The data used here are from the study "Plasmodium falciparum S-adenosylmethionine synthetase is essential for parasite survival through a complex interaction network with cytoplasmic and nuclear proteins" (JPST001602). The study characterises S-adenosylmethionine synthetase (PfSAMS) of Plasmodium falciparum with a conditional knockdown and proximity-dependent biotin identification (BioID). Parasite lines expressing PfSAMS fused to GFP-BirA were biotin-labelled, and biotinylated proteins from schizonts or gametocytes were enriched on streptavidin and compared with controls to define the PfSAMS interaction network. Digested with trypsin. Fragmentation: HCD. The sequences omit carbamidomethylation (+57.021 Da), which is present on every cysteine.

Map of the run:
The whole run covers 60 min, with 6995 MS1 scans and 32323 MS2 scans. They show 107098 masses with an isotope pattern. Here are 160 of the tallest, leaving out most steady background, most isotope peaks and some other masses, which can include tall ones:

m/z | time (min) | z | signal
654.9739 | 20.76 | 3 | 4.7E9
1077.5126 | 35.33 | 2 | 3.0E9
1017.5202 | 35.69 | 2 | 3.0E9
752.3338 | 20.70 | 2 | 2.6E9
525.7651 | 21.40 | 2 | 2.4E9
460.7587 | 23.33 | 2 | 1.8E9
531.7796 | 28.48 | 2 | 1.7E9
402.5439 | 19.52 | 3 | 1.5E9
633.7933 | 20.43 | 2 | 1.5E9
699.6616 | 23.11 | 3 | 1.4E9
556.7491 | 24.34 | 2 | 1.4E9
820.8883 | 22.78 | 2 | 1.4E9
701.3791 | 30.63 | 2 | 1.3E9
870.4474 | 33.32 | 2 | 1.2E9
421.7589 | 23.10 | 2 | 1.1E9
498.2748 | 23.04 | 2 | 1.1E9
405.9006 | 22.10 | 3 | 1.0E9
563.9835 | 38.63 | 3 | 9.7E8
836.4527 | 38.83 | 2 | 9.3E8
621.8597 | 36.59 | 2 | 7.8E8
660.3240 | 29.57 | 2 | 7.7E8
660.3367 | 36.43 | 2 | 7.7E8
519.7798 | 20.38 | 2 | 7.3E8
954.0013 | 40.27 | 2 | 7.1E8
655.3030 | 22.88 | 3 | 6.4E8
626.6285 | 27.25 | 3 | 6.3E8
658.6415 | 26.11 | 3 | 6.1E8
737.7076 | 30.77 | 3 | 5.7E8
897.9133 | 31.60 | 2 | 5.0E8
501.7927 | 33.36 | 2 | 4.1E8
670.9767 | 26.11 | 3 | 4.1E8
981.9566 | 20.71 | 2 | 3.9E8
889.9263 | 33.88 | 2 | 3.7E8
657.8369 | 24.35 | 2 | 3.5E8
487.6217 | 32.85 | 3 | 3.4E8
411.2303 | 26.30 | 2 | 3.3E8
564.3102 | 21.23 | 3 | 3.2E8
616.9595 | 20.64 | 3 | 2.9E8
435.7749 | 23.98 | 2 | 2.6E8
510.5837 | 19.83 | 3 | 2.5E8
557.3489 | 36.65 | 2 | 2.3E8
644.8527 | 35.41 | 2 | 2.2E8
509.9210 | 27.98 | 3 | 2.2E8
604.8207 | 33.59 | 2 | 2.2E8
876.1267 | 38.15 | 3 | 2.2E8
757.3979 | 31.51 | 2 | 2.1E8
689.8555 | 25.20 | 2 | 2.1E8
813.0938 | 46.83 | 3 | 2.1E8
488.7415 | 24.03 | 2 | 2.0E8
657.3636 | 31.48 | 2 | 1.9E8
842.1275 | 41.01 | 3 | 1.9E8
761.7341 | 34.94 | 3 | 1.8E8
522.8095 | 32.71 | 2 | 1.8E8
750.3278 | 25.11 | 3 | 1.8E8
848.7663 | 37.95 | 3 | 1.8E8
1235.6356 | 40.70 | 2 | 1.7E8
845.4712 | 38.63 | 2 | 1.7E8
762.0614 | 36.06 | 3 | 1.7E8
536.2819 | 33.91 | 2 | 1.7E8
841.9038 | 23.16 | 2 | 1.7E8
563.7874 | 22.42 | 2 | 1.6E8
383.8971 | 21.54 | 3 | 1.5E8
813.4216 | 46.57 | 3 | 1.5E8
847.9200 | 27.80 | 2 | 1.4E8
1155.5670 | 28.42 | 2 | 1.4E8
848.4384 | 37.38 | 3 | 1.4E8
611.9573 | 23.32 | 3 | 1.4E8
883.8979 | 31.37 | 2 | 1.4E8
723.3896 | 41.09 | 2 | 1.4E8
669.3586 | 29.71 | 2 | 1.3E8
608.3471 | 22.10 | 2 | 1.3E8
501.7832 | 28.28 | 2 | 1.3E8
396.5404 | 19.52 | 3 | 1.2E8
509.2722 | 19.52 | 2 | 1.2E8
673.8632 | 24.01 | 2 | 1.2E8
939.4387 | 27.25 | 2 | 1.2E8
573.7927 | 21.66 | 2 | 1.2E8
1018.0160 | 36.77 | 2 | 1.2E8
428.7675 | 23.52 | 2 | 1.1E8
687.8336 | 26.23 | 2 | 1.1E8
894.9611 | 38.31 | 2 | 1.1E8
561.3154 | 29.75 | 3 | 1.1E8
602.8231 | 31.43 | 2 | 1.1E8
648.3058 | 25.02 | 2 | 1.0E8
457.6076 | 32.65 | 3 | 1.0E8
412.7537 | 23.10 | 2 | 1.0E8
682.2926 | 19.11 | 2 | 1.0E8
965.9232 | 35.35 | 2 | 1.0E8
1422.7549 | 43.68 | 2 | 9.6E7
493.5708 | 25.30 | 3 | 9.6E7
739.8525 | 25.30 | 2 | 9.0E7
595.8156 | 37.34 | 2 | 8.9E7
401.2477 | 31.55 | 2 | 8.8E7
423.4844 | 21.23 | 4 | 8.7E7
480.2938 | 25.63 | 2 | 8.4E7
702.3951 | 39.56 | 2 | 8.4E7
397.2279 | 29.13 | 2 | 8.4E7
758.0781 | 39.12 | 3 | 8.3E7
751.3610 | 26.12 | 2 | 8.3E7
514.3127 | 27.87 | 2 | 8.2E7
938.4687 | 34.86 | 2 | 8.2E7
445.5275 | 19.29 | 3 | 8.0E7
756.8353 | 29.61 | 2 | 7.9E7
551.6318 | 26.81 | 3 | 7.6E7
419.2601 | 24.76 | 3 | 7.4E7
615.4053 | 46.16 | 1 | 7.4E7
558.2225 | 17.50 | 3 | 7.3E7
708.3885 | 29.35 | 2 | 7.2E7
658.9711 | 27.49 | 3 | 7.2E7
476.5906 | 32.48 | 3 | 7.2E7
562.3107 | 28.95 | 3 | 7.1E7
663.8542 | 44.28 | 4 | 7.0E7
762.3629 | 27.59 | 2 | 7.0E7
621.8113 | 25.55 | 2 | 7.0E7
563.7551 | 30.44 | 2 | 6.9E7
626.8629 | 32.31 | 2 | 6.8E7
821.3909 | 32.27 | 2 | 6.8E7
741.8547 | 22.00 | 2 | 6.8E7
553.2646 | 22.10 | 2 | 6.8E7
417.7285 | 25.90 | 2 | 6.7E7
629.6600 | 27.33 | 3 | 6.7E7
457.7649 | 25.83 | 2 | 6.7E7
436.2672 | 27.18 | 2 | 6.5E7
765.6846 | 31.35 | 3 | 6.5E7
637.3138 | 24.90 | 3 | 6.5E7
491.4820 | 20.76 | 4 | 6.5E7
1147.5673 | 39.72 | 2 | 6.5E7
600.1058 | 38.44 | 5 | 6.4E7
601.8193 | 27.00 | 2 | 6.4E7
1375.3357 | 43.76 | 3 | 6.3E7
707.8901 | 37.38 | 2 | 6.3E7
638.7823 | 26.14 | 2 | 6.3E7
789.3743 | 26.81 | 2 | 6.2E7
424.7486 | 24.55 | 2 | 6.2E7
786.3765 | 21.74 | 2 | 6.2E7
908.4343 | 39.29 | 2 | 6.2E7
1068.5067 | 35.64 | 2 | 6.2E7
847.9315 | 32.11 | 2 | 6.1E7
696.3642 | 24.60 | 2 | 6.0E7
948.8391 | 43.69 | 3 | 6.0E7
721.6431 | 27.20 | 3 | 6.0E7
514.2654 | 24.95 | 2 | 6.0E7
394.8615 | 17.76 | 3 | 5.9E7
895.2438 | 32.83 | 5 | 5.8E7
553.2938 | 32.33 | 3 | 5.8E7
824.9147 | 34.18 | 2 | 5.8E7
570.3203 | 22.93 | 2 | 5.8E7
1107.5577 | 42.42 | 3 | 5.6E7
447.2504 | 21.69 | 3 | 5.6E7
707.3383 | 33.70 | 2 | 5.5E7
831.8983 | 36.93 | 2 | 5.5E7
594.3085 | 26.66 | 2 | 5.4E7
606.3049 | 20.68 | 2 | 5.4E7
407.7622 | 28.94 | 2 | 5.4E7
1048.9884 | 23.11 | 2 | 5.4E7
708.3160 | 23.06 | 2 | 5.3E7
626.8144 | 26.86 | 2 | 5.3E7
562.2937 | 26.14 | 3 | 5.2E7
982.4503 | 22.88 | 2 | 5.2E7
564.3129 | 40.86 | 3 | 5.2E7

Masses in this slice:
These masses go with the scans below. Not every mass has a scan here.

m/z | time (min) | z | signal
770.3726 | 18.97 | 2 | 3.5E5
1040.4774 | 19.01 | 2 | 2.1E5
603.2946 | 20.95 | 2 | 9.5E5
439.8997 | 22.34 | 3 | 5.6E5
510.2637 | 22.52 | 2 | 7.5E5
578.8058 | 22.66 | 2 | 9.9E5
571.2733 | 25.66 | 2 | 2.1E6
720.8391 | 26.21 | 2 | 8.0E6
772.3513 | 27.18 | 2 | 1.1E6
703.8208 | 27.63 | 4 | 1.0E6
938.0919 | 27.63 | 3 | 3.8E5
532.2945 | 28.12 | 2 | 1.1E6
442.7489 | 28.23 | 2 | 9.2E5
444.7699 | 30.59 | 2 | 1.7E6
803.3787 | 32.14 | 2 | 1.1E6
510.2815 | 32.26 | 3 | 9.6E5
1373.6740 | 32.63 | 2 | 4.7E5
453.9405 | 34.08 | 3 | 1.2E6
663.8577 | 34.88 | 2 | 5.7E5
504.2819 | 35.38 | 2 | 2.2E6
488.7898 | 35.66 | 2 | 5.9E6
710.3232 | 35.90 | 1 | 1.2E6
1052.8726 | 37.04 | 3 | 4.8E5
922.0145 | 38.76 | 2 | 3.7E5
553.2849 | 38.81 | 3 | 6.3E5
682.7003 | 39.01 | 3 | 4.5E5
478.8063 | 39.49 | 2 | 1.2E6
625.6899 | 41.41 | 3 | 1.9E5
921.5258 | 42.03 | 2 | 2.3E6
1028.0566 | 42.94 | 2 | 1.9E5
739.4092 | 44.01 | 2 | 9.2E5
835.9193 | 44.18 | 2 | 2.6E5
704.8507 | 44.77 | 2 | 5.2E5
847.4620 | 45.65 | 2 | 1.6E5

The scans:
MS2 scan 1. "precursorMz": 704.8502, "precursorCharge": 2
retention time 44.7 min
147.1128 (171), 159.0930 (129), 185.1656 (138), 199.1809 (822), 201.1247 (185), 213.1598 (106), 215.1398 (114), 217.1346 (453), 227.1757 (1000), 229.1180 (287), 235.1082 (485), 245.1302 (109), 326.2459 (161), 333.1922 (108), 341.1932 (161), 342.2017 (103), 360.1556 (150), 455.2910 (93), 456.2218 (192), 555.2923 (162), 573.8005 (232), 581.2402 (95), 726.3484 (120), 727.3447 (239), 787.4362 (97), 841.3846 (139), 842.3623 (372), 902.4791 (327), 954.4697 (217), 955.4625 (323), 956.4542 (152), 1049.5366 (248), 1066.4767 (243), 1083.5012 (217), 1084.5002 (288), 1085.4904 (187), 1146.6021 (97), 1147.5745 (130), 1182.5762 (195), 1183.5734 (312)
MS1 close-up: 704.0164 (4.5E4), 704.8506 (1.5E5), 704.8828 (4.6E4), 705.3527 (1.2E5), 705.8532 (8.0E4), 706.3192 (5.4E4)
Fragment annotation:
ion	m/z
y1	147.1128
y2	333.1922
y6	787.4362
y7	902.4791
y8	1049.5366
y9	1146.6021
y9^2	573.8005
b3	360.1556
a2	235.1082
Imm-W	159.0930
Putative peptide: DFPFDINNLWK
Reliability: very high

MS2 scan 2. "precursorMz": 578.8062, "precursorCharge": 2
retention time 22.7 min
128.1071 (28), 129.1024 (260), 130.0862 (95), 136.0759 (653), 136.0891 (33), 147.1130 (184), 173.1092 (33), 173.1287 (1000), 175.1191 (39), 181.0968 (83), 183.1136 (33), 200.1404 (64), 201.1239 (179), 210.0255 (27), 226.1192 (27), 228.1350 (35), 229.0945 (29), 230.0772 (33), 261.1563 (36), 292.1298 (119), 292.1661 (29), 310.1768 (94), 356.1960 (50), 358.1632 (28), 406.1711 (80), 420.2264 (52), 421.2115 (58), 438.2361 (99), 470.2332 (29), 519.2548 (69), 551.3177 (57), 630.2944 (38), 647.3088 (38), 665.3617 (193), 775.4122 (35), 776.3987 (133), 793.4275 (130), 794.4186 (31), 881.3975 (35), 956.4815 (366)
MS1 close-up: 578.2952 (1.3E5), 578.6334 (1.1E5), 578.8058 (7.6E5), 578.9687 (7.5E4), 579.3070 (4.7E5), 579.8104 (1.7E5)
Fragment annotation:
ion	m/z
y1	147.1130
y2	310.1768
y3	438.2361
y4	551.3177
y5	665.3617
y6	793.4275
y7	956.4815
b2	201.1239
y1-H2O	129.1024
y1-NH3	130.0862
y2-H2O	292.1661
y3-H2O	420.2264
y3-NH3	421.2115
y6-NH3	776.3987
y7-NH3^2	470.2332
b2-H2O	183.1136
a2	173.1287
int NI-CO	200.1404
int NI	228.1350
int YQ	292.1298
int QNI	356.1960
int YQN	406.1711
int IYQN	519.2548
Imm-Y	136.0759
Putative peptide: SIYQNIQYK
Reliability: very high

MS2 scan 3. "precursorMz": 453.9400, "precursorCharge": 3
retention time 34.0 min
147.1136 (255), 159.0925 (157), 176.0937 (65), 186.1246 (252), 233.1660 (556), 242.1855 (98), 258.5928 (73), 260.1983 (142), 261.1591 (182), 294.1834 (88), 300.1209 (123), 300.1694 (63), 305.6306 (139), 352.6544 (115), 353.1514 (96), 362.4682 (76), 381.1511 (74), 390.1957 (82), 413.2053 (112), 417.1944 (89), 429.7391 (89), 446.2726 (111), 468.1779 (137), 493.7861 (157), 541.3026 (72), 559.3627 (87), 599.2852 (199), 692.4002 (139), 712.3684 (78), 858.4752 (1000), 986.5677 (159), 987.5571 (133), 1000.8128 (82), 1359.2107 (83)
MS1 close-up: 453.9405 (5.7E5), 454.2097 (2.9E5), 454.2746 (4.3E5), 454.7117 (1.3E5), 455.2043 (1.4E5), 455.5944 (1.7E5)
Fragment annotation:
ion	m/z
y1	147.1136
y2	260.1983
y3	446.2726
y4	559.3627
y7	858.4752
y7^2	429.7391
y8	986.5677
y8^2	493.7861
b2	261.1591
y2-H2O	242.1855
a2	233.1660
int PSD	300.1209
int IW	300.1694
int PSDI	413.2053
int PSDIW	599.2852
int PSDIWI	712.3684
Imm-W	159.0925
Putative peptide: IFIKPSDIWIK
Reliability: very high

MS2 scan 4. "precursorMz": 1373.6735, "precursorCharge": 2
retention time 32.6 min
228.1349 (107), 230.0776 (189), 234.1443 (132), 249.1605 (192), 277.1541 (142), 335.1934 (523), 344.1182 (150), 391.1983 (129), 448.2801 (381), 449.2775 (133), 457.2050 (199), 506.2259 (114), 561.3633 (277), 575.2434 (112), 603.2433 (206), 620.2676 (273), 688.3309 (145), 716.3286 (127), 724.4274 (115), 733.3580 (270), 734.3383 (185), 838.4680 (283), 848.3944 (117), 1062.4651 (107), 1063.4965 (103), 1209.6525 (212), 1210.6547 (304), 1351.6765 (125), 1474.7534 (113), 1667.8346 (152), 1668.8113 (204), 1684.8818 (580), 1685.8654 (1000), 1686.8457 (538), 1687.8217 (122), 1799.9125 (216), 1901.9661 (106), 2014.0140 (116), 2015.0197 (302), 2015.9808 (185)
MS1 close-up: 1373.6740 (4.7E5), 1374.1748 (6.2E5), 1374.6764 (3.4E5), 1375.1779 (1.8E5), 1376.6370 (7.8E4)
Fragment annotation:
ion	m/z
y2	234.1443
y3	335.1934
y4	448.2801
y5	561.3633
y6	724.4274
y7	838.4680
y11	1209.6525
y15	1684.8818
y18	2014.0140
b2	277.1541
b3	391.1983
b4	506.2259
b5	620.2676
b6	733.3580
y15-NH3	1667.8346
b5-NH3	603.2433
b6-NH3	716.3286
a2	249.1605
int IN	228.1349
int ND	230.0776
int NDN	344.1182
int INDN	457.2050
y11 M+1	1210.6547
Putative peptide: YINDNINTNPNTYSGNINYIITSK
Reliability: very high

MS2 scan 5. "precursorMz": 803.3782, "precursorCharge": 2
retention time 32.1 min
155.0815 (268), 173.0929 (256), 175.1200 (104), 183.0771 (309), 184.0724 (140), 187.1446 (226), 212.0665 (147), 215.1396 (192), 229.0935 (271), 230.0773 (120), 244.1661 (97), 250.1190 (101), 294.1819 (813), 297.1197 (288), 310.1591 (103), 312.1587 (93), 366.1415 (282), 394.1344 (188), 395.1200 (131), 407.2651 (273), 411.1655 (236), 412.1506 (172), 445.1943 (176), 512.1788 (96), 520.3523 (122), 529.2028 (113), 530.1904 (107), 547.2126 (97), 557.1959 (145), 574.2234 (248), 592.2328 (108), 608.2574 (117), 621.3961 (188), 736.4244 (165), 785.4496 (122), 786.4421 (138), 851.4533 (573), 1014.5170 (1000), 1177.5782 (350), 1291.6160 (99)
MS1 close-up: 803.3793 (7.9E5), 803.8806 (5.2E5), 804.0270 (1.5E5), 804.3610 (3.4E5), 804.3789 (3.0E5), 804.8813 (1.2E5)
Fragment annotation:
ion	m/z
y2	294.1819
y3	407.2651
y4	520.3523
y5	621.3961
y6	736.4244
y7	851.4533
y8	1014.5170
y9	1177.5782
y10	1291.6160
b5	592.2328
b2-H2O	183.0771
b3-H2O	297.1197
b4-H2O	411.1655
b4-NH3	412.1506
b5-H2O	574.2234
a2	173.0929
int TL-CO	187.1446
int TL	215.1396
int NN	229.0935
int DDTL	445.1943
Putative peptide: EANNYYDDTLIFK
Reliability: very high

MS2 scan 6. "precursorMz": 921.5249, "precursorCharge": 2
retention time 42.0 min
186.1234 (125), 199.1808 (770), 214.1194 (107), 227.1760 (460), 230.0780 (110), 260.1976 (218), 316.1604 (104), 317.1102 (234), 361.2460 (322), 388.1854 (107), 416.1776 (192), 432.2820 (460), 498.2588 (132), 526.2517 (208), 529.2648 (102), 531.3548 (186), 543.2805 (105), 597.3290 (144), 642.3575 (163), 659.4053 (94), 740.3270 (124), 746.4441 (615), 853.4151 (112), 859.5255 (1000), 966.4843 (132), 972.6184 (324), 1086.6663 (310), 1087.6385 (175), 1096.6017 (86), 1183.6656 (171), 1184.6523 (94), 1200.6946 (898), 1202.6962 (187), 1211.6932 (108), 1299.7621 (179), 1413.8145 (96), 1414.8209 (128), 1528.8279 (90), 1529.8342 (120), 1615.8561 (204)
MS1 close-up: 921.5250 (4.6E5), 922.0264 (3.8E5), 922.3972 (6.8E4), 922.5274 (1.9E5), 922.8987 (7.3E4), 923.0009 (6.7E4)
Fragment annotation:
ion	m/z
y2	260.1976
y3	361.2460
y4	432.2820
y5	531.3548
y6	659.4053
y7	746.4441
y8	859.5255
y9	972.6184
y10	1086.6663
y11	1200.6946
y12	1299.7621
y13	1413.8145
y14	1528.8279
y15	1615.8561
b2	227.1760
b5	543.2805
b6	642.3575
b10	1096.6017
y11-NH3	1183.6656
b5-NH3	526.2517
b8-NH3	853.4151
b9-NH3	966.4843
a2	199.1808
int NV-CO	186.1234
int NV	214.1194
int DN	230.0780
int SDN	317.1102
int SDNV	416.1776
y13 M+1	1414.8209
y14 M+1	1529.8342
Putative peptide: LLSDNVNNILSQVATLK
Reliability: very high

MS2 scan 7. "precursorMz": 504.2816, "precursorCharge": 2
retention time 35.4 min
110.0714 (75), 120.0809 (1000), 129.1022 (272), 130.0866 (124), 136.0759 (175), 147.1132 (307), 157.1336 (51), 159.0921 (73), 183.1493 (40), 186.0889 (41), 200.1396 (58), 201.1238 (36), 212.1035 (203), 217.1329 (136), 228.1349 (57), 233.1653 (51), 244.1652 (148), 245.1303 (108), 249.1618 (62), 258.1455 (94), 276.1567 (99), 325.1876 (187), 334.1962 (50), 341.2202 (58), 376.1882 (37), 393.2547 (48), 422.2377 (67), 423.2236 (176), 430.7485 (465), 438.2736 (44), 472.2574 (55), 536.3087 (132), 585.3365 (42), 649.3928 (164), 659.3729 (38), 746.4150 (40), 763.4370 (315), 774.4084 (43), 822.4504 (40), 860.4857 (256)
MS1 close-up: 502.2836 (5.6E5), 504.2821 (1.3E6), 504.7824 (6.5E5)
Fragment annotation:
ion	m/z
y1	147.1132
y2	276.1567
y3	423.2236
y4	536.3087
y5	649.3928
y6	763.4370
y7	860.4857
y7^2	430.7485
b2	245.1303
b4	472.2574
b5	585.3365
y1-H2O	129.1022
y1-NH3	130.0866
y2-H2O	258.1455
y6-NH3	746.4150
y7-NH3^2	422.2377
a2	217.1329
int NL-CO	200.1396
int PN	212.1035
int NL	228.1349
int PNL	325.1876
int NLL	341.2202
int PNLL	438.2736
Imm-F	120.0809
Putative peptide: FPNLLFEK
Reliability: very high

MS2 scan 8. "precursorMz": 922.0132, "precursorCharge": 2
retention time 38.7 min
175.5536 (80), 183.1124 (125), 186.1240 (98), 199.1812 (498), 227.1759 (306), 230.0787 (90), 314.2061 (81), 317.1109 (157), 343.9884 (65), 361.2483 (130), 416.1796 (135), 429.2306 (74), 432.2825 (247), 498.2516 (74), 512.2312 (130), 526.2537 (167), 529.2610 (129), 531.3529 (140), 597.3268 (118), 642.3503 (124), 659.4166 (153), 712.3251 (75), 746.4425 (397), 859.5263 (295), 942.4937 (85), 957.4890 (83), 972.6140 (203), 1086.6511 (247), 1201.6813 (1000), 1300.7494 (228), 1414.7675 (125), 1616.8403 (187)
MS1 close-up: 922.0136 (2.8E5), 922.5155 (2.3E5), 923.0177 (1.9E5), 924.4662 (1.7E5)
Against scan 6, this peptide measures about 0.98 Da heavier. The peaks in common include that scan's y3, y4, y5, y6, y7, y8, y9 and y10. Moved by the same mass: scan 6's y11 to 1201.6813, y12 to 1300.7494, y13 to 1414.7675, y15 to 1616.8403.
Fragment annotation:
ion	m/z
y3	361.2483
y4	432.2825
y5	531.3529
y6	659.4166
y7	746.4425
y8	859.5263
y9	972.6140
y10	1086.6511
y11	1201.6813
y12	1300.7494
y13	1414.7675
y15	1616.8403
b2	227.1759
b3	314.2061
b4	429.2306
b6	642.3503
b5-NH3	526.2537
a2	199.1812
int DN	230.0787
int SDN	317.1109
int SDNV	416.1796
Putative peptide: LLSDNVN[Deamidated]NILSQVATLK
Reliability: high
Lower-ranked matches: LLSDNVNN[Deamidated]ILSQVATLK (very low)

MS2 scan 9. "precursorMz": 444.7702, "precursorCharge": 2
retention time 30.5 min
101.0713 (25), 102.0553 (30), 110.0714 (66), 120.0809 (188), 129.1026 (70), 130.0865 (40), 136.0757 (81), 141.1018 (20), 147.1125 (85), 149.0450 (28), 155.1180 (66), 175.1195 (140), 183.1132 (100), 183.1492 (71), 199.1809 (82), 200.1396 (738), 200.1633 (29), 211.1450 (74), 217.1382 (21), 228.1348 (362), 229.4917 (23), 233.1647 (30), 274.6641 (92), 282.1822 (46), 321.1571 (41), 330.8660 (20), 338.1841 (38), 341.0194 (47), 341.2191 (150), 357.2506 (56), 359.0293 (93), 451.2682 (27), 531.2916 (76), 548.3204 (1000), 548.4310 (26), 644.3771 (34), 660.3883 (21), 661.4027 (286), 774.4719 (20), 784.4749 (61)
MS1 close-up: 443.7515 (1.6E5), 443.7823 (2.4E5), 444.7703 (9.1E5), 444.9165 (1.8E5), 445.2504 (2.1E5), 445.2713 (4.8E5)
Fragment annotation:
ion	m/z
y1	175.1195
y2	338.1841
y3	451.2682
y4	548.3204
y4^2	274.6641
y5	661.4027
b2	228.1348
b3	341.2191
y2-NH3	321.1571
y4-NH3	531.2916
y5-NH3	644.3771
a2	200.1396
int IP-CO	183.1492
int IP	211.1450
Imm-Y	136.0757
Putative peptide: NLIPLYR
Reliability: very high

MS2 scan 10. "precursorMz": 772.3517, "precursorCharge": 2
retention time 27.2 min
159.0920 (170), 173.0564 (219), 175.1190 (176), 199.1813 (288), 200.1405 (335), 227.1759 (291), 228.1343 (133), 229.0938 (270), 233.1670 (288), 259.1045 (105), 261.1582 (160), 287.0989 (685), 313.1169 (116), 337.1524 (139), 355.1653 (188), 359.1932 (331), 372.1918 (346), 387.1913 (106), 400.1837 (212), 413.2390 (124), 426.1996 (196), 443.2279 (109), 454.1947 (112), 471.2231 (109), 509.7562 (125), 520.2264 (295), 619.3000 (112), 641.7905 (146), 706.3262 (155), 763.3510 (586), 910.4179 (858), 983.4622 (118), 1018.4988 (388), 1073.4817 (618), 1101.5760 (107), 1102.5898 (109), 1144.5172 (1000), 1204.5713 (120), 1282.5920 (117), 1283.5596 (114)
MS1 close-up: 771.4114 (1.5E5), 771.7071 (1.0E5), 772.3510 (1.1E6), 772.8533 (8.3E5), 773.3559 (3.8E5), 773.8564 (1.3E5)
Fragment annotation:
ion	m/z
y4	520.2264
y5	619.3000
y6	706.3262
y7	763.3510
y8	910.4179
y9	1073.4817
y10	1144.5172
b2	173.0564
b3	287.0989
b4	400.1837
b5	471.2231
y3-H2O	387.1913
b5-NH3	454.1947
a3	259.1045
a4	372.1918
a5	443.2279
int NI-CO	200.1405
int NI	228.1343
Putative peptide: GDNIAYFGSVDEEK
Reliability: very high

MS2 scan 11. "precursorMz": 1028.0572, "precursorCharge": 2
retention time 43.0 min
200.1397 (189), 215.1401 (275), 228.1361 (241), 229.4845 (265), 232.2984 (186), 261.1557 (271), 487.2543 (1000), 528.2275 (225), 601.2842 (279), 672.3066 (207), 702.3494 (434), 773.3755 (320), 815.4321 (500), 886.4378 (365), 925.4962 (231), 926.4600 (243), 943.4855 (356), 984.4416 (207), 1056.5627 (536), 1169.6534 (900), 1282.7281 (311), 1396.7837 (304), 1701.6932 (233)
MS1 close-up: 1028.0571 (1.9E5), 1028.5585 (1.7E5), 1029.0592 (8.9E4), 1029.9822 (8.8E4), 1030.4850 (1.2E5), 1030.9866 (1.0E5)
Fragment annotation:
ion	m/z
y2	261.1557
y4	487.2543
y5	601.2842
y6	702.3494
y7	815.4321
y8	943.4855
y9	1056.5627
y10	1169.6534
y11	1282.7281
y12	1396.7837
b2	215.1401
b7	773.3755
b8	886.4378
y8-NH3	926.4600
b5-H2O	528.2275
int LN-CO	200.1397
int LN	228.1361
Putative peptide: LTESDLNILLQITNPENK
Reliability: very high

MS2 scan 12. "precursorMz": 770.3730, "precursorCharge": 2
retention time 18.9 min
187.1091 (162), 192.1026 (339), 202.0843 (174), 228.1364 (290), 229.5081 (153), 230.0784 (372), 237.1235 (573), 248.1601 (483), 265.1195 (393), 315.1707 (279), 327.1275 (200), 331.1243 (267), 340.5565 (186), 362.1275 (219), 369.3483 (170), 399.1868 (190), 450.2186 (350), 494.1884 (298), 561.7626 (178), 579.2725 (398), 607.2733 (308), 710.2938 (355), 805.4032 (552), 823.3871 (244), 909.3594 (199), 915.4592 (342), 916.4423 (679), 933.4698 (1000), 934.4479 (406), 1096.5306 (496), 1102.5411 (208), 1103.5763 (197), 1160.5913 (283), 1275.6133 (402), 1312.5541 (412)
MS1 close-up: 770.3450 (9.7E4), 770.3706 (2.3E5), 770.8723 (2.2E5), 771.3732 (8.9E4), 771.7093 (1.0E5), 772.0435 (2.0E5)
Fragment annotation:
ion	m/z
y2	248.1601
y7	805.4032
y8	933.4698
y10	1160.5913
y11	1275.6133
b2	265.1195
b4	494.1884
b5	607.2733
y8-H2O	915.4592
y8-NH3	916.4423
a2	237.1235
int DN-CO	202.0843
int NI	228.1364
int DN	230.0784
int TDN	331.1243
Putative peptide: YTDNIQNDNTITK
Reliability: very high

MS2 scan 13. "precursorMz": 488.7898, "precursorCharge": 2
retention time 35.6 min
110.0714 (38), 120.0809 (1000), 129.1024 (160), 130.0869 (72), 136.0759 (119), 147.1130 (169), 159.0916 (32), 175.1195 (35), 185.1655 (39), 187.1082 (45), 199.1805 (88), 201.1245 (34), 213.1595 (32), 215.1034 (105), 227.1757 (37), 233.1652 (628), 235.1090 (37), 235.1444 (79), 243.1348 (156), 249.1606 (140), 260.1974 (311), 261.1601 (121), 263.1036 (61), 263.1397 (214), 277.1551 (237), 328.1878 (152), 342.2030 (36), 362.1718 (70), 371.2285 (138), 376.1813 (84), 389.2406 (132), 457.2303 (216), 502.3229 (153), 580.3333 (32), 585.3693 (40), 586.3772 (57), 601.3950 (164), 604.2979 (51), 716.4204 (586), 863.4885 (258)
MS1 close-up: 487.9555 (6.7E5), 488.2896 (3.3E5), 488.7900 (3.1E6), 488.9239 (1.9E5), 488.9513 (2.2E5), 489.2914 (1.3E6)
Fragment annotation:
ion	m/z
y1	147.1130
y2	260.1974
y3	389.2406
y4	502.3229
y5	601.3950
y6	716.4204
y7	863.4885
b2	261.1601
y1-H2O	129.1024
y1-NH3	130.0869
y3-H2O	371.2285
a2	233.1652
int VI-CO	185.1655
int DV-CO	187.1082
int VI	213.1595
int DV	215.1034
int FD-CO	235.1090
int IE	243.1348
int FD	263.1036
int DVI	328.1878
int VIE	342.2030
int FDV	362.1718
int DVIE	457.2303
Imm-F	120.0809
Putative peptide: LFDVIELK
Reliability: very high

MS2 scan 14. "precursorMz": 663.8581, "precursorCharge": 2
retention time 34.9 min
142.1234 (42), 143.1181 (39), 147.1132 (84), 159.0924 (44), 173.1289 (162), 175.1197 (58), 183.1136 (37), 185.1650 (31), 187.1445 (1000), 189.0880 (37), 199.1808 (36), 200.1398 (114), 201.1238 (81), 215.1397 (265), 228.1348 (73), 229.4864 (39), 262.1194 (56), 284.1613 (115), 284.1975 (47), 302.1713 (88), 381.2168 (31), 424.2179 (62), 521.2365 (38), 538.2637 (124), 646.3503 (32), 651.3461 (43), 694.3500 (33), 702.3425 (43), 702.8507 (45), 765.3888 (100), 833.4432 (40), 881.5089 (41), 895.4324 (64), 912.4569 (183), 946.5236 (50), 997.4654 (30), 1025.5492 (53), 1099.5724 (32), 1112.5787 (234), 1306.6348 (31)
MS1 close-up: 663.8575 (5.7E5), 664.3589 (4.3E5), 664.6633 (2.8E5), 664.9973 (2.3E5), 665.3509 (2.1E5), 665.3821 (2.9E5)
Fragment annotation:
ion	m/z
y1	147.1132
y3	424.2179
y4	538.2637
y5	651.3461
y6	765.3888
y7	912.4569
y8	1025.5492
y9	1112.5787
b2	215.1397
b3	302.1713
y4-NH3	521.2365
y7-NH3	895.4324
b3-H2O	284.1613
a2	187.1445
int IS-CO	173.1289
int IS-H2O	183.1136
int NI-CO	200.1398
int IS	201.1238
int NI	228.1348
int FN	262.1194
Putative peptide: TISIFNINNYK
Reliability: very high

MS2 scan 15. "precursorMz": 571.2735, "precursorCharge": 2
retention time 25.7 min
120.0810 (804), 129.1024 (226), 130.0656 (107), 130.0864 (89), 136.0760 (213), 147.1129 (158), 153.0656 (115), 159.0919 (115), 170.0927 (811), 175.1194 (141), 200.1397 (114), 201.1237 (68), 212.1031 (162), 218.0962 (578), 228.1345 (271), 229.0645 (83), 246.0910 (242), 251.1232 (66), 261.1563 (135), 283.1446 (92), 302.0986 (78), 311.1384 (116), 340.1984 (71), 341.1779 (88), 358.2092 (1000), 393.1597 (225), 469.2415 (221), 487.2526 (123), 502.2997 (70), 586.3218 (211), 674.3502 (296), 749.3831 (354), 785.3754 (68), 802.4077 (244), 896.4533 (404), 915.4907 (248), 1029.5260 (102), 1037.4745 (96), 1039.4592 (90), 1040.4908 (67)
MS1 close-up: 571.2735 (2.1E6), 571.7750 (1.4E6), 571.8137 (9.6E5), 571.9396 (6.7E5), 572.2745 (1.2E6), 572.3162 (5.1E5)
Fragment annotation:
ion	m/z
y1	147.1129
y2	261.1563
y3	358.2092
y4	487.2526
y5	586.3218
y6	749.3831
y7	896.4533
b2	246.0910
b3	393.1597
y1-H2O	129.1024
y1-NH3	130.0864
y3-H2O	340.1984
y4-H2O	469.2415
b2-NH3	229.0645
a2	218.0962
int PN	212.1031
int FY-CO	283.1446
int FY	311.1384
Imm-F	120.0810
Imm-Y	136.0760
Putative peptide: NMFYVEPNK
Reliability: very high
Likely co-fragmented peptide: INLQGDIVDR, charge 2, m/z 571.81; its peaks: y1 175.1194, b2 228.1345, y4 502.2997, y6 674.3502, y7 802.4077, y8 915.4907

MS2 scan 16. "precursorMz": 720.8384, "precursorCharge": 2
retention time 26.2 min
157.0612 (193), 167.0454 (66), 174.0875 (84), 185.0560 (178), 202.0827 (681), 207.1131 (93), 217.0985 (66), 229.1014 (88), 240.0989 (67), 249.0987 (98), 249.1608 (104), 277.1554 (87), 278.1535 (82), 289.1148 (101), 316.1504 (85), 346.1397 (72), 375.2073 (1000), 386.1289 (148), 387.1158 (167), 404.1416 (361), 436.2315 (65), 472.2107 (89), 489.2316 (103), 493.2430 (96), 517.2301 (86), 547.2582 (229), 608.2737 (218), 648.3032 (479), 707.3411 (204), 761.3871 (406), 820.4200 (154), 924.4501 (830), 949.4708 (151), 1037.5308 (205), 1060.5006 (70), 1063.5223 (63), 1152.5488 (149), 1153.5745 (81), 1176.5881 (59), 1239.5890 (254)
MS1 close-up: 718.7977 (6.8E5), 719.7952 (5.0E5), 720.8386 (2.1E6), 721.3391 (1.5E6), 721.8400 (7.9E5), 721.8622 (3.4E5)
Fragment annotation:
ion	m/z
y2	278.1535
y3	375.2073
y5	547.2582
y6	648.3032
y7	761.3871
y8	924.4501
y9	1037.5308
y11	1239.5890
b2	202.0827
b3	289.1148
b4	404.1416
b5	517.2301
b2-NH3	185.0560
b4-H2O	386.1289
b4-NH3	387.1158
a2	174.0875
a5	489.2316
int PM	229.1014
int IY-CO	249.1608
int IY	277.1554
int SDI	316.1504
Putative peptide: SNSDIYITGDPMK
Reliability: very high

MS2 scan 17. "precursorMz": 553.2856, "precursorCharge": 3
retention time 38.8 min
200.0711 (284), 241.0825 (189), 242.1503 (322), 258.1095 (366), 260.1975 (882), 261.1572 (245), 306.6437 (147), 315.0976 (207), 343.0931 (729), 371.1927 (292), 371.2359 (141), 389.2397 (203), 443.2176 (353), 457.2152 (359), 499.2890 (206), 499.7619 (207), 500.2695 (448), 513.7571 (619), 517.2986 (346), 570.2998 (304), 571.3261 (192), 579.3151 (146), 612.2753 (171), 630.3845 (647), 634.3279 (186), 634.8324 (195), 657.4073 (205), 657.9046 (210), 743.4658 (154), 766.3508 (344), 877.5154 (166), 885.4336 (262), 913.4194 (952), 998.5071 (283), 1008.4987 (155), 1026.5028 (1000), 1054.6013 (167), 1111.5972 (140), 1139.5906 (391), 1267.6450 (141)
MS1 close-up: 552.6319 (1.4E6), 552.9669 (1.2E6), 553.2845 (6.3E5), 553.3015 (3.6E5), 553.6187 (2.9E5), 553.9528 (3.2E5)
Fragment annotation:
ion	m/z
y2	261.1572
Putative peptide: ANNIHMDIFDILNK
Reliability: very low

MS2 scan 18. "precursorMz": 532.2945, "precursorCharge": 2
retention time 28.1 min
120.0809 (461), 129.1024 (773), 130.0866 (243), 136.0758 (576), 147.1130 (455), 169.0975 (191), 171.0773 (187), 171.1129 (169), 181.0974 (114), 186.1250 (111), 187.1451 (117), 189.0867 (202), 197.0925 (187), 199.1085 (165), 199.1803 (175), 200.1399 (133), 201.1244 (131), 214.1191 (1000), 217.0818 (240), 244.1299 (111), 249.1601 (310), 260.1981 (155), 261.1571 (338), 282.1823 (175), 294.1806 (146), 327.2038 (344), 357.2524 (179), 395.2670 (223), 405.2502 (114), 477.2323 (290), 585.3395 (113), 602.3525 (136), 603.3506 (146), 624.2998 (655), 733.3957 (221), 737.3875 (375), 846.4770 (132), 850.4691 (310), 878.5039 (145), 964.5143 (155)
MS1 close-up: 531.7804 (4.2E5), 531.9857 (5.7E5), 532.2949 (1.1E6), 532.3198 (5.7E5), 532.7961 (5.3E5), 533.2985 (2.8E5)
Fragment annotation:
ion	m/z
y1	147.1130
y2	261.1571
y4	477.2323
y5	624.2998
y6	737.3875
y7	850.4691
y8	964.5143
b2	214.1191
b3	327.2038
y1-H2O	129.1024
y1-NH3	130.0866
y2-NH3	244.1299
b2-NH3	197.0925
a2	186.1250
int SE-CO	189.0867
int SE	217.0818
Imm-F	120.0809
Putative peptide: VNLIFSENK
Reliability: very high

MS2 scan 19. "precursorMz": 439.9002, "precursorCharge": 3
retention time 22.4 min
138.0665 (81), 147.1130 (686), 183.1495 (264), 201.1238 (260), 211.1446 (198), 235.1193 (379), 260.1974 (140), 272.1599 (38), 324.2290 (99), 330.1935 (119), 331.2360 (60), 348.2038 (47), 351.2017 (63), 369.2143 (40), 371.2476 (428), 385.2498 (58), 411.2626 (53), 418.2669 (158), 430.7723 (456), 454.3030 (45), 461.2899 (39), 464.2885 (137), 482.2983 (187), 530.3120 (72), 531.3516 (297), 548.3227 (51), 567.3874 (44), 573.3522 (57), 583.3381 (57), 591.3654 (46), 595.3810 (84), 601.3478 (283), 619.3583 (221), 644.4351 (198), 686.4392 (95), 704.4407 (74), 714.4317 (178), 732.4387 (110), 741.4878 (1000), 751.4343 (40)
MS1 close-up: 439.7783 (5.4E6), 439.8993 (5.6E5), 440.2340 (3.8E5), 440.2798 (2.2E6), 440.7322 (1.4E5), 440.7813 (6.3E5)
Fragment annotation:
ion	m/z
y1	147.1130
y2	260.1974
y6	751.4343
a2	201.1238
Putative peptide: DINSHYINTIK
Reliability: high
Likely co-fragmented peptide: HPIISALK, charge 2, m/z 439.78; its peaks: b2 235.1193, y3 331.2360, b3 348.2038, y4 418.2669, b4 461.2899, y5 531.3516, b5 548.3227, b6 619.3583, y6 644.4351, b7 732.4387, y7 741.4878

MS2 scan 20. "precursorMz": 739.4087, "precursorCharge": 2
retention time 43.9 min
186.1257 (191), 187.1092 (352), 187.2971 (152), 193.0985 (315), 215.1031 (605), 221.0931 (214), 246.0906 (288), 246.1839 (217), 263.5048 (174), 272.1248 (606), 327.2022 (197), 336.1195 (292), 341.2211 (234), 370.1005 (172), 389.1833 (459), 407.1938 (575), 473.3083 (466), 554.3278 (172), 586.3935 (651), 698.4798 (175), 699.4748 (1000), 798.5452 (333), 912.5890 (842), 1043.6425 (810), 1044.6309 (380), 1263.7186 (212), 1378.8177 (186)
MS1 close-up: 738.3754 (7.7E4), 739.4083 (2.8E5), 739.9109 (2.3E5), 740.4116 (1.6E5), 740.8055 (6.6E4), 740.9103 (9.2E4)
Fragment annotation:
ion	m/z
y2	246.1839
y4	473.3083
y5	586.3935
y6	699.4748
y7	798.5452
y8	912.5890
y9	1043.6425
y11	1263.7186
b2	215.1031
b3	272.1248
a2	187.1092
int GY-CO	193.0985
int GY	221.0931
int MN	246.0906
int NVI	327.2022
int DGY	336.1195
int ILN	341.2211
Putative peptide: VDGYMNVILNIVK
Reliability: very high

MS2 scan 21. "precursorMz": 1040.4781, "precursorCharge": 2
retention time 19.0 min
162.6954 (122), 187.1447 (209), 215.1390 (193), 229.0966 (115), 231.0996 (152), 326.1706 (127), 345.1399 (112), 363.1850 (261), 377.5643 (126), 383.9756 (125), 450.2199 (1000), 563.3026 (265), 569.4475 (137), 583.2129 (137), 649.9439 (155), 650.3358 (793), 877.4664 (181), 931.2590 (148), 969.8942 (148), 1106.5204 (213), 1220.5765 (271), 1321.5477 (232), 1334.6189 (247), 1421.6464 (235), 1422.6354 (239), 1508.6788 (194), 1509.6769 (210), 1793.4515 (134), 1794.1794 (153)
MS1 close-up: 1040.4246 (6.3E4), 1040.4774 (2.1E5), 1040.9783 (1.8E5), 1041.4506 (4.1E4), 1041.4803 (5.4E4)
Fragment annotation:
ion	m/z
y3	363.1850
y4	450.2199
y5	563.3026
y6	650.3358
y8	877.4664
y11	1220.5765
y12	1334.6189
y13	1421.6464
y14	1508.6788
b2	215.1390
b3-H2O	326.1706
a2	187.1447
int TE	231.0996
int TEN	345.1399
y14 M+1	1509.6769
Putative peptide: LTENNSSNNDNNLSISSEK
Reliability: very high

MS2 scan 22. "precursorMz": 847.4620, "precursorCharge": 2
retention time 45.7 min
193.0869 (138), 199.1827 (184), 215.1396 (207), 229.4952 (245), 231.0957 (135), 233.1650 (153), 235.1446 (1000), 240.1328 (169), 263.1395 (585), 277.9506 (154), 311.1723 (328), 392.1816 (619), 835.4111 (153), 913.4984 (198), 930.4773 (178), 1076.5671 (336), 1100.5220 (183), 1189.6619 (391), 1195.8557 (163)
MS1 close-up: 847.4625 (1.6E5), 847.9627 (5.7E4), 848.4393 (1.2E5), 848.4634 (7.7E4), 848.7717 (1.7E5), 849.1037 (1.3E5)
Fragment annotation:
ion	m/z
y7	913.4984
y8	1076.5671
y9	1189.6619
b2	263.1395
b3	392.1816
a2	235.1446
Putative peptide: YVEILYYYIDVIK
Reliability: high

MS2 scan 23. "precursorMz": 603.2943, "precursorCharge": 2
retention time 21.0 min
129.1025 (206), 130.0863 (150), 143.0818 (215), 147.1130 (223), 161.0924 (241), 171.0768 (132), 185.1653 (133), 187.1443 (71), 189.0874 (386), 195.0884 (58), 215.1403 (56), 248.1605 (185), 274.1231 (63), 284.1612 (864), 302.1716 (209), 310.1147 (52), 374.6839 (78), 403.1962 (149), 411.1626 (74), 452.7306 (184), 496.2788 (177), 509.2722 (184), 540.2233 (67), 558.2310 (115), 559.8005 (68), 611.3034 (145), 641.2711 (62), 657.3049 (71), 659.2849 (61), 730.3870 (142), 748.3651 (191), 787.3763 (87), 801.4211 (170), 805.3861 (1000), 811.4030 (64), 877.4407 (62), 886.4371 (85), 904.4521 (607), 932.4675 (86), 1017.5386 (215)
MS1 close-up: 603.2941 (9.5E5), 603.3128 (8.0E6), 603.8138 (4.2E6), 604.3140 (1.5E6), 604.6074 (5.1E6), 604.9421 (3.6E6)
Fragment annotation:
ion	m/z
y7	730.3870
y8	801.4211
y9	932.4675
b2	143.0818
b3	274.1231
Putative peptide: AAMMAAQDVAAR
Reliability: moderate

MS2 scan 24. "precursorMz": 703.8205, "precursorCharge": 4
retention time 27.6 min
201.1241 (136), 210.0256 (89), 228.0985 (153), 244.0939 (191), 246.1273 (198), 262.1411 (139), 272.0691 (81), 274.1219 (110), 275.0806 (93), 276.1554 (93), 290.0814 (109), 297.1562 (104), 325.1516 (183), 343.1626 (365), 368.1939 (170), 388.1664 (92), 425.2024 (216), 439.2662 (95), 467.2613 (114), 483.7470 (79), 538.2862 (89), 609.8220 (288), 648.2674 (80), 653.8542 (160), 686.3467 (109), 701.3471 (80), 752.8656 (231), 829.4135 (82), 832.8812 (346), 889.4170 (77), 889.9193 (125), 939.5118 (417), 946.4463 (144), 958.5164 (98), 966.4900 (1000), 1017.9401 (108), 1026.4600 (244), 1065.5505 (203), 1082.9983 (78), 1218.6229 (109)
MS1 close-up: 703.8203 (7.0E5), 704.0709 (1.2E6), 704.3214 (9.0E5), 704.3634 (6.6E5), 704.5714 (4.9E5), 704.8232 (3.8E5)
Fragment annotation:
ion	m/z
y2	262.1411
y3	425.2024
y4	538.2862
y5	701.3471
y6	829.4135
y7^2	483.7470
y8	1065.5505
y12^2	752.8656
y13^2	832.8812
y14^2	889.4170
y15^2	946.4463
y16^2	1026.4600
y17^2	1082.9983
b6	648.2674
y16-NH3^2	1017.9401
b3-H2O	228.0985
int ICN	388.1664
y14^2 M+1	889.9193
Putative peptide: SASLECICNLCSQSHVHQYIYDK
Reliability: very high

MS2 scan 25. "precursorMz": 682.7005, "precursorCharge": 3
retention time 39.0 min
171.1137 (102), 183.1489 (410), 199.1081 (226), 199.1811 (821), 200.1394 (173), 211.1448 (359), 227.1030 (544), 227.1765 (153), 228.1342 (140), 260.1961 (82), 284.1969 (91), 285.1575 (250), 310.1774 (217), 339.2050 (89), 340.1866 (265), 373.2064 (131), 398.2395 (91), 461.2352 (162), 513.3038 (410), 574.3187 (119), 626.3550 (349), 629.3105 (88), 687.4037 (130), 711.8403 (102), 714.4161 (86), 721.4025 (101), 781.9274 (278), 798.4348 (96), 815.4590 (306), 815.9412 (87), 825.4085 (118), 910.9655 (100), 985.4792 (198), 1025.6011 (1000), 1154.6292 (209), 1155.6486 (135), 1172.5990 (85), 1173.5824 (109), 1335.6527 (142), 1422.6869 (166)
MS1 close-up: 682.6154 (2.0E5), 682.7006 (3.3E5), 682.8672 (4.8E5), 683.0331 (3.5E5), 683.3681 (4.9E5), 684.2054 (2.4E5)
Fragment annotation:
ion	m/z
y2	310.1774
y5	714.4161
y9	1172.5990
y10	1335.6527
y11	1422.6869
y11^2	711.8403
y13^2	825.4085
b2	227.1765
b3	284.1969
y4-NH3^2	285.1575
a2	199.1811
int IGIN	398.2395
Putative peptide: LIGINLSYDDLDKYIYK
Reliability: very high

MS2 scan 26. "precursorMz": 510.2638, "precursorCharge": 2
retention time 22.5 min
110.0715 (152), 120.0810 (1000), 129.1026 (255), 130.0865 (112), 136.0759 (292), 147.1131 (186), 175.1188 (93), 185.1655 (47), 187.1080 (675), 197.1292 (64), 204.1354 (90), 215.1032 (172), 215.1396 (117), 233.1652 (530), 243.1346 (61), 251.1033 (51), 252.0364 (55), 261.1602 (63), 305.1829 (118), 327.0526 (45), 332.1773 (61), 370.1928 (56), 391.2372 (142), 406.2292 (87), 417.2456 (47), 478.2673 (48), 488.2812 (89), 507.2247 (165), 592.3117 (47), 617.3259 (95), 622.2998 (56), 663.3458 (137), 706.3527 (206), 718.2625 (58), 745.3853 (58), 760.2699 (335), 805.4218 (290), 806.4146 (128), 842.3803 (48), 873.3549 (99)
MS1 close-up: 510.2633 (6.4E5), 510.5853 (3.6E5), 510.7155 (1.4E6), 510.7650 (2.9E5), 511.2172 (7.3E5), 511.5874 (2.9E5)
Fragment annotation:
ion	m/z
y1	147.1131
y3	391.2372
y4	478.2673
y5	592.3117
y6	706.3527
y7	805.4218
b2	215.1032
y1-H2O	129.1026
y1-NH3	130.0865
a2	187.1080
Imm-F	120.0810
Putative peptide: DVVNNSPFK
Reliability: very high

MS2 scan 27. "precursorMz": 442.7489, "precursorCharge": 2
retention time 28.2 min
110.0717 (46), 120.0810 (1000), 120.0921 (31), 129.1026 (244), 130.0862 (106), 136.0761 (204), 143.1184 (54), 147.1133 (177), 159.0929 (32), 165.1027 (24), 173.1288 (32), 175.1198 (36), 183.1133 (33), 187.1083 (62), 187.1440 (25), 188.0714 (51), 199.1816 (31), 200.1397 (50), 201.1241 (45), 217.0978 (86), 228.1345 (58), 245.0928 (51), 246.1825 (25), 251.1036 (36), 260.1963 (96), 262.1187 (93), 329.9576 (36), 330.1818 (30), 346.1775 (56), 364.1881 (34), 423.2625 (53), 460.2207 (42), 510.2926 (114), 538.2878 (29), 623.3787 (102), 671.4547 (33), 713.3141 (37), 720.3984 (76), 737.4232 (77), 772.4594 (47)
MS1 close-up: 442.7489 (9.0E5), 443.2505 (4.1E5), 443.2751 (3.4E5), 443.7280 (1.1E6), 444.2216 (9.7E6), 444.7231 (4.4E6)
Fragment annotation:
ion	m/z
y1	147.1133
y2	260.1963
y3	423.2625
y4	510.2926
y5	623.3787
y6	737.4232
b2	262.1187
y1-H2O	129.1026
y1-NH3	130.0862
y6-NH3	720.3984
b2-NH3	245.0928
int IS-CO	173.1288
int IS-H2O	183.1133
int NI-CO	200.1397
int IS	201.1241
int NI	228.1345
int SY	251.1036
int ISY-H2O	346.1775
int ISY	364.1881
Imm-F	120.0810
Imm-Y	136.0761
Putative peptide: FNISYIK
Reliability: very high

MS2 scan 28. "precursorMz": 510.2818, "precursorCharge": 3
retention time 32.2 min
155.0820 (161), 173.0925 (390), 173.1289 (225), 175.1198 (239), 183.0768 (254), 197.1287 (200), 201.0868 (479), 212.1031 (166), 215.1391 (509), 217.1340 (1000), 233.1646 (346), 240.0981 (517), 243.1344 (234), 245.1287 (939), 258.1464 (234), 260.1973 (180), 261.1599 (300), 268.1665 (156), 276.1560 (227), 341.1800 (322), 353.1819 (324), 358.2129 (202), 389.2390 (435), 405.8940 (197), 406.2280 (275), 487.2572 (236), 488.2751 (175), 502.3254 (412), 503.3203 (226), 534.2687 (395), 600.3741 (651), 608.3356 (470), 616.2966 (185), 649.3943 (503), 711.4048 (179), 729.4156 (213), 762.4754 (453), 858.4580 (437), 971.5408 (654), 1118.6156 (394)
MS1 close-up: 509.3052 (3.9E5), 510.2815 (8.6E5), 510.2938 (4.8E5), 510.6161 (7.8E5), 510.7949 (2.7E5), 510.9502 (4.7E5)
Fragment annotation:
ion	m/z
y2	260.1973
y4	503.3203
y5	600.3741
y6	729.4156
y7	858.4580
y8	971.5408
y9	1118.6156
y10^2	608.3356
y10^3	405.8940
b2	201.0868
y6-H2O	711.4048
b2-H2O	183.0768
a2	173.0925
int PDK	341.1800
int IPF	358.2129
int PFLE	487.2572
int PFLEE	616.2966
y10^3 M+1	406.2280
Putative peptide: EAIPFLEEPDKIK
Reliability: very high

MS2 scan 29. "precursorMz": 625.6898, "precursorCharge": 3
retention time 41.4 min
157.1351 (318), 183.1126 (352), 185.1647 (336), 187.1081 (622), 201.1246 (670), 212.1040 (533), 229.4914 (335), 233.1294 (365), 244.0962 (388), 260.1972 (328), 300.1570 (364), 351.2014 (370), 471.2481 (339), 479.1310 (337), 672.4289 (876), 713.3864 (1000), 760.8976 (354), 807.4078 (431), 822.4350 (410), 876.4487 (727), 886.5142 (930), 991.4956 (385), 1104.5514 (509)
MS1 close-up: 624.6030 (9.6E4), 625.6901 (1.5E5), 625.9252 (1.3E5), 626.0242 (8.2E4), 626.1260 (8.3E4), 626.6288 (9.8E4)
Fragment annotation:
ion	m/z
y2	260.1972
y6	672.4289
y8	886.5142
b4	471.2481
b6	713.3864
b7	876.4487
b9	1104.5514
int VAE	300.1570
Putative peptide: KLNDIEYIDVAEVILK
Reliability: high

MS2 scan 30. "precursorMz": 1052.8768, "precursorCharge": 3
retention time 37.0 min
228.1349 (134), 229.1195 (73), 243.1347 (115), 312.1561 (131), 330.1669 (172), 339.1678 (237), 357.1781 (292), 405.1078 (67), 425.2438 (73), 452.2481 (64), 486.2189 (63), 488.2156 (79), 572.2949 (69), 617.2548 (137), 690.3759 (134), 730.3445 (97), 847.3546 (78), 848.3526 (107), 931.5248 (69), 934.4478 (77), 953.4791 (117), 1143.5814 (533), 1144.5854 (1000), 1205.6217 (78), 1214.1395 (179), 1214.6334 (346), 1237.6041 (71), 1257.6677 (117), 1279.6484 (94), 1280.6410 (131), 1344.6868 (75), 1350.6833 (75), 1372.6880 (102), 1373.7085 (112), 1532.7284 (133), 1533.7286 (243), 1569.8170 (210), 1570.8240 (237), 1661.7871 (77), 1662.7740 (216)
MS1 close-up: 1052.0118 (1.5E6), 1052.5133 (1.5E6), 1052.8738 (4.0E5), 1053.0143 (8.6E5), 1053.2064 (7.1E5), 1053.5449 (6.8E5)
Fragment annotation:
ion	m/z
y6	690.3759
y8	931.5248
y14	1569.8170
y21^2	1214.1395
y22^2	1279.6484
b2	243.1347
b3	357.1781
b6	730.3445
y5-NH3	572.2949
y21-NH3^2	1205.6217
b3-H2O	339.1678
b4-H2O	452.2481
int NEEI	486.2189
int NLEM	488.2156
int PFNEE	617.2548
y21^2 M+1	1214.6334
y14 M+1	1570.8240
Putative peptide: EINLEMPFNEEIKPNDVNVQITNTNIK
Reliability: high

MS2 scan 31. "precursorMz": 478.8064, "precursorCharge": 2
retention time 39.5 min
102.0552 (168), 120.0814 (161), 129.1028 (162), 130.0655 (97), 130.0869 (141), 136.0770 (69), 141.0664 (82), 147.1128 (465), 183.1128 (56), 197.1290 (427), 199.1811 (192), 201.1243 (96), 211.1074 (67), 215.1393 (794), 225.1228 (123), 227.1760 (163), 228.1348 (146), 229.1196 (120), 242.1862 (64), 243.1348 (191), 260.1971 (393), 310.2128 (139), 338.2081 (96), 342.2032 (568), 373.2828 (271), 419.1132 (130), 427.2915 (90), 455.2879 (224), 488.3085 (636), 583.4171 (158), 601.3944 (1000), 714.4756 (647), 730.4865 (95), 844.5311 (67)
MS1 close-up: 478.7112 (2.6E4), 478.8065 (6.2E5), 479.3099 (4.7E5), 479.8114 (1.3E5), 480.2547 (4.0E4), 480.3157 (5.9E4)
Fragment annotation:
ion	m/z
y1	147.1128
y2	260.1971
y3	373.2828
y4	488.3085
y5	601.3944
y6	714.4756
b2	243.1348
y1-H2O	129.1028
y1-NH3	130.0869
y2-H2O	242.1862
b2-H2O	225.1228
b3-H2O	338.2081
a1	102.0552
a2	215.1393
int LI-CO	199.1811
int LD-CO	201.1243
int LI	227.1760
int LD	229.1196
int ILD	342.2032
int LILD	455.2879
Putative peptide: ELILDILK
Reliability: very high

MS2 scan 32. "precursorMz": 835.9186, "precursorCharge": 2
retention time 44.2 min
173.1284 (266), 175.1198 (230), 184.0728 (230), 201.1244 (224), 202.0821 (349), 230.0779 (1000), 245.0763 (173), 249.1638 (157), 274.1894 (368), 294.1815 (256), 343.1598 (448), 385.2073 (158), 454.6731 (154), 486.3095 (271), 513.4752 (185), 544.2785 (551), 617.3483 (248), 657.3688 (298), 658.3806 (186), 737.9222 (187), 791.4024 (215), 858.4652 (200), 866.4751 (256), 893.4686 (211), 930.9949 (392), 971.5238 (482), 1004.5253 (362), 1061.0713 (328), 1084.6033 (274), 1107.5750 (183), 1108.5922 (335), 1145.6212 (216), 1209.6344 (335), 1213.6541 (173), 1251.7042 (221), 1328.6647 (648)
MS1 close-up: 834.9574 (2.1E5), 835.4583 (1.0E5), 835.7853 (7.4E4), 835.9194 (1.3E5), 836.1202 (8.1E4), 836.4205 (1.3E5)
Fragment annotation:
ion	m/z
y2	294.1815
y4	544.2785
y5	657.3688
y8	971.5238
y9	1084.6033
y10	1213.6541
y11	1328.6647
b2	230.0779
b3	343.1598
a2	202.0821
int SL-CO	173.1284
int SL	201.1244
int DE	245.0763
Putative peptide: NDIDELNSLISYFK
Reliability: very high

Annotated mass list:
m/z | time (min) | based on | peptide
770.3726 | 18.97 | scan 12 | YTDNIQNDNTITK
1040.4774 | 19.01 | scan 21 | LTENNSSNNDNNLSISSEK
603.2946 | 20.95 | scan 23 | AAMMAAQDVAAR (uncertain)
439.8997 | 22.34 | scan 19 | DINSHYINTIK
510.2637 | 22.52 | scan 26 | DVVNNSPFK
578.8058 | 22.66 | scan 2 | SIYQNIQYK
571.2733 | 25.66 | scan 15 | NMFYVEPNK
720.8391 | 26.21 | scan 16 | SNSDIYITGDPMK
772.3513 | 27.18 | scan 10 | GDNIAYFGSVDEEK
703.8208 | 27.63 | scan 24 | SASLECICNLCSQSHVHQYIYDK
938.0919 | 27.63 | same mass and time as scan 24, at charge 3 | SASLECICNLCSQSHVHQYIYDK
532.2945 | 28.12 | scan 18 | VNLIFSENK
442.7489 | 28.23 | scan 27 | FNISYIK
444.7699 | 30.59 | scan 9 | NLIPLYR
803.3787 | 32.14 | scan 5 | EANNYYDDTLIFK
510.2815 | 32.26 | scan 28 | EAIPFLEEPDKIK
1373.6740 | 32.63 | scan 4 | YINDNINTNPNTYSGNINYIITSK
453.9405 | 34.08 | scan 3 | IFIKPSDIWIK
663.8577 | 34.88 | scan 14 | TISIFNINNYK
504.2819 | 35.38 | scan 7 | FPNLLFEK
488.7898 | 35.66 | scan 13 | LFDVIELK
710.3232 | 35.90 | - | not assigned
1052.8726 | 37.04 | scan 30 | EINLEMPFNEEIKPNDVNVQITNTNIK
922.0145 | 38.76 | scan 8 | LLSDNVN[Deamidated]NILSQVATLK (site uncertain)
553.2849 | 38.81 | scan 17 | ANNIHMDIFDILNK (only a guess)
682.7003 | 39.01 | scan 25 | LIGINLSYDDLDKYIYK
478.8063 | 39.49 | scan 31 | ELILDILK
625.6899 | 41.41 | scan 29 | KLNDIEYIDVAEVILK
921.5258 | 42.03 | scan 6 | LLSDNVNNILSQVATLK
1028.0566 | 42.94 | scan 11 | LTESDLNILLQITNPENK
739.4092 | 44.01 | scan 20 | VDGYMNVILNIVK
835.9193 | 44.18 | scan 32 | NDIDELNSLISYFK
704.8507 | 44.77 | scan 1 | DFPFDINNLWK
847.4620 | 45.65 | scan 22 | YVEILYYYIDVIK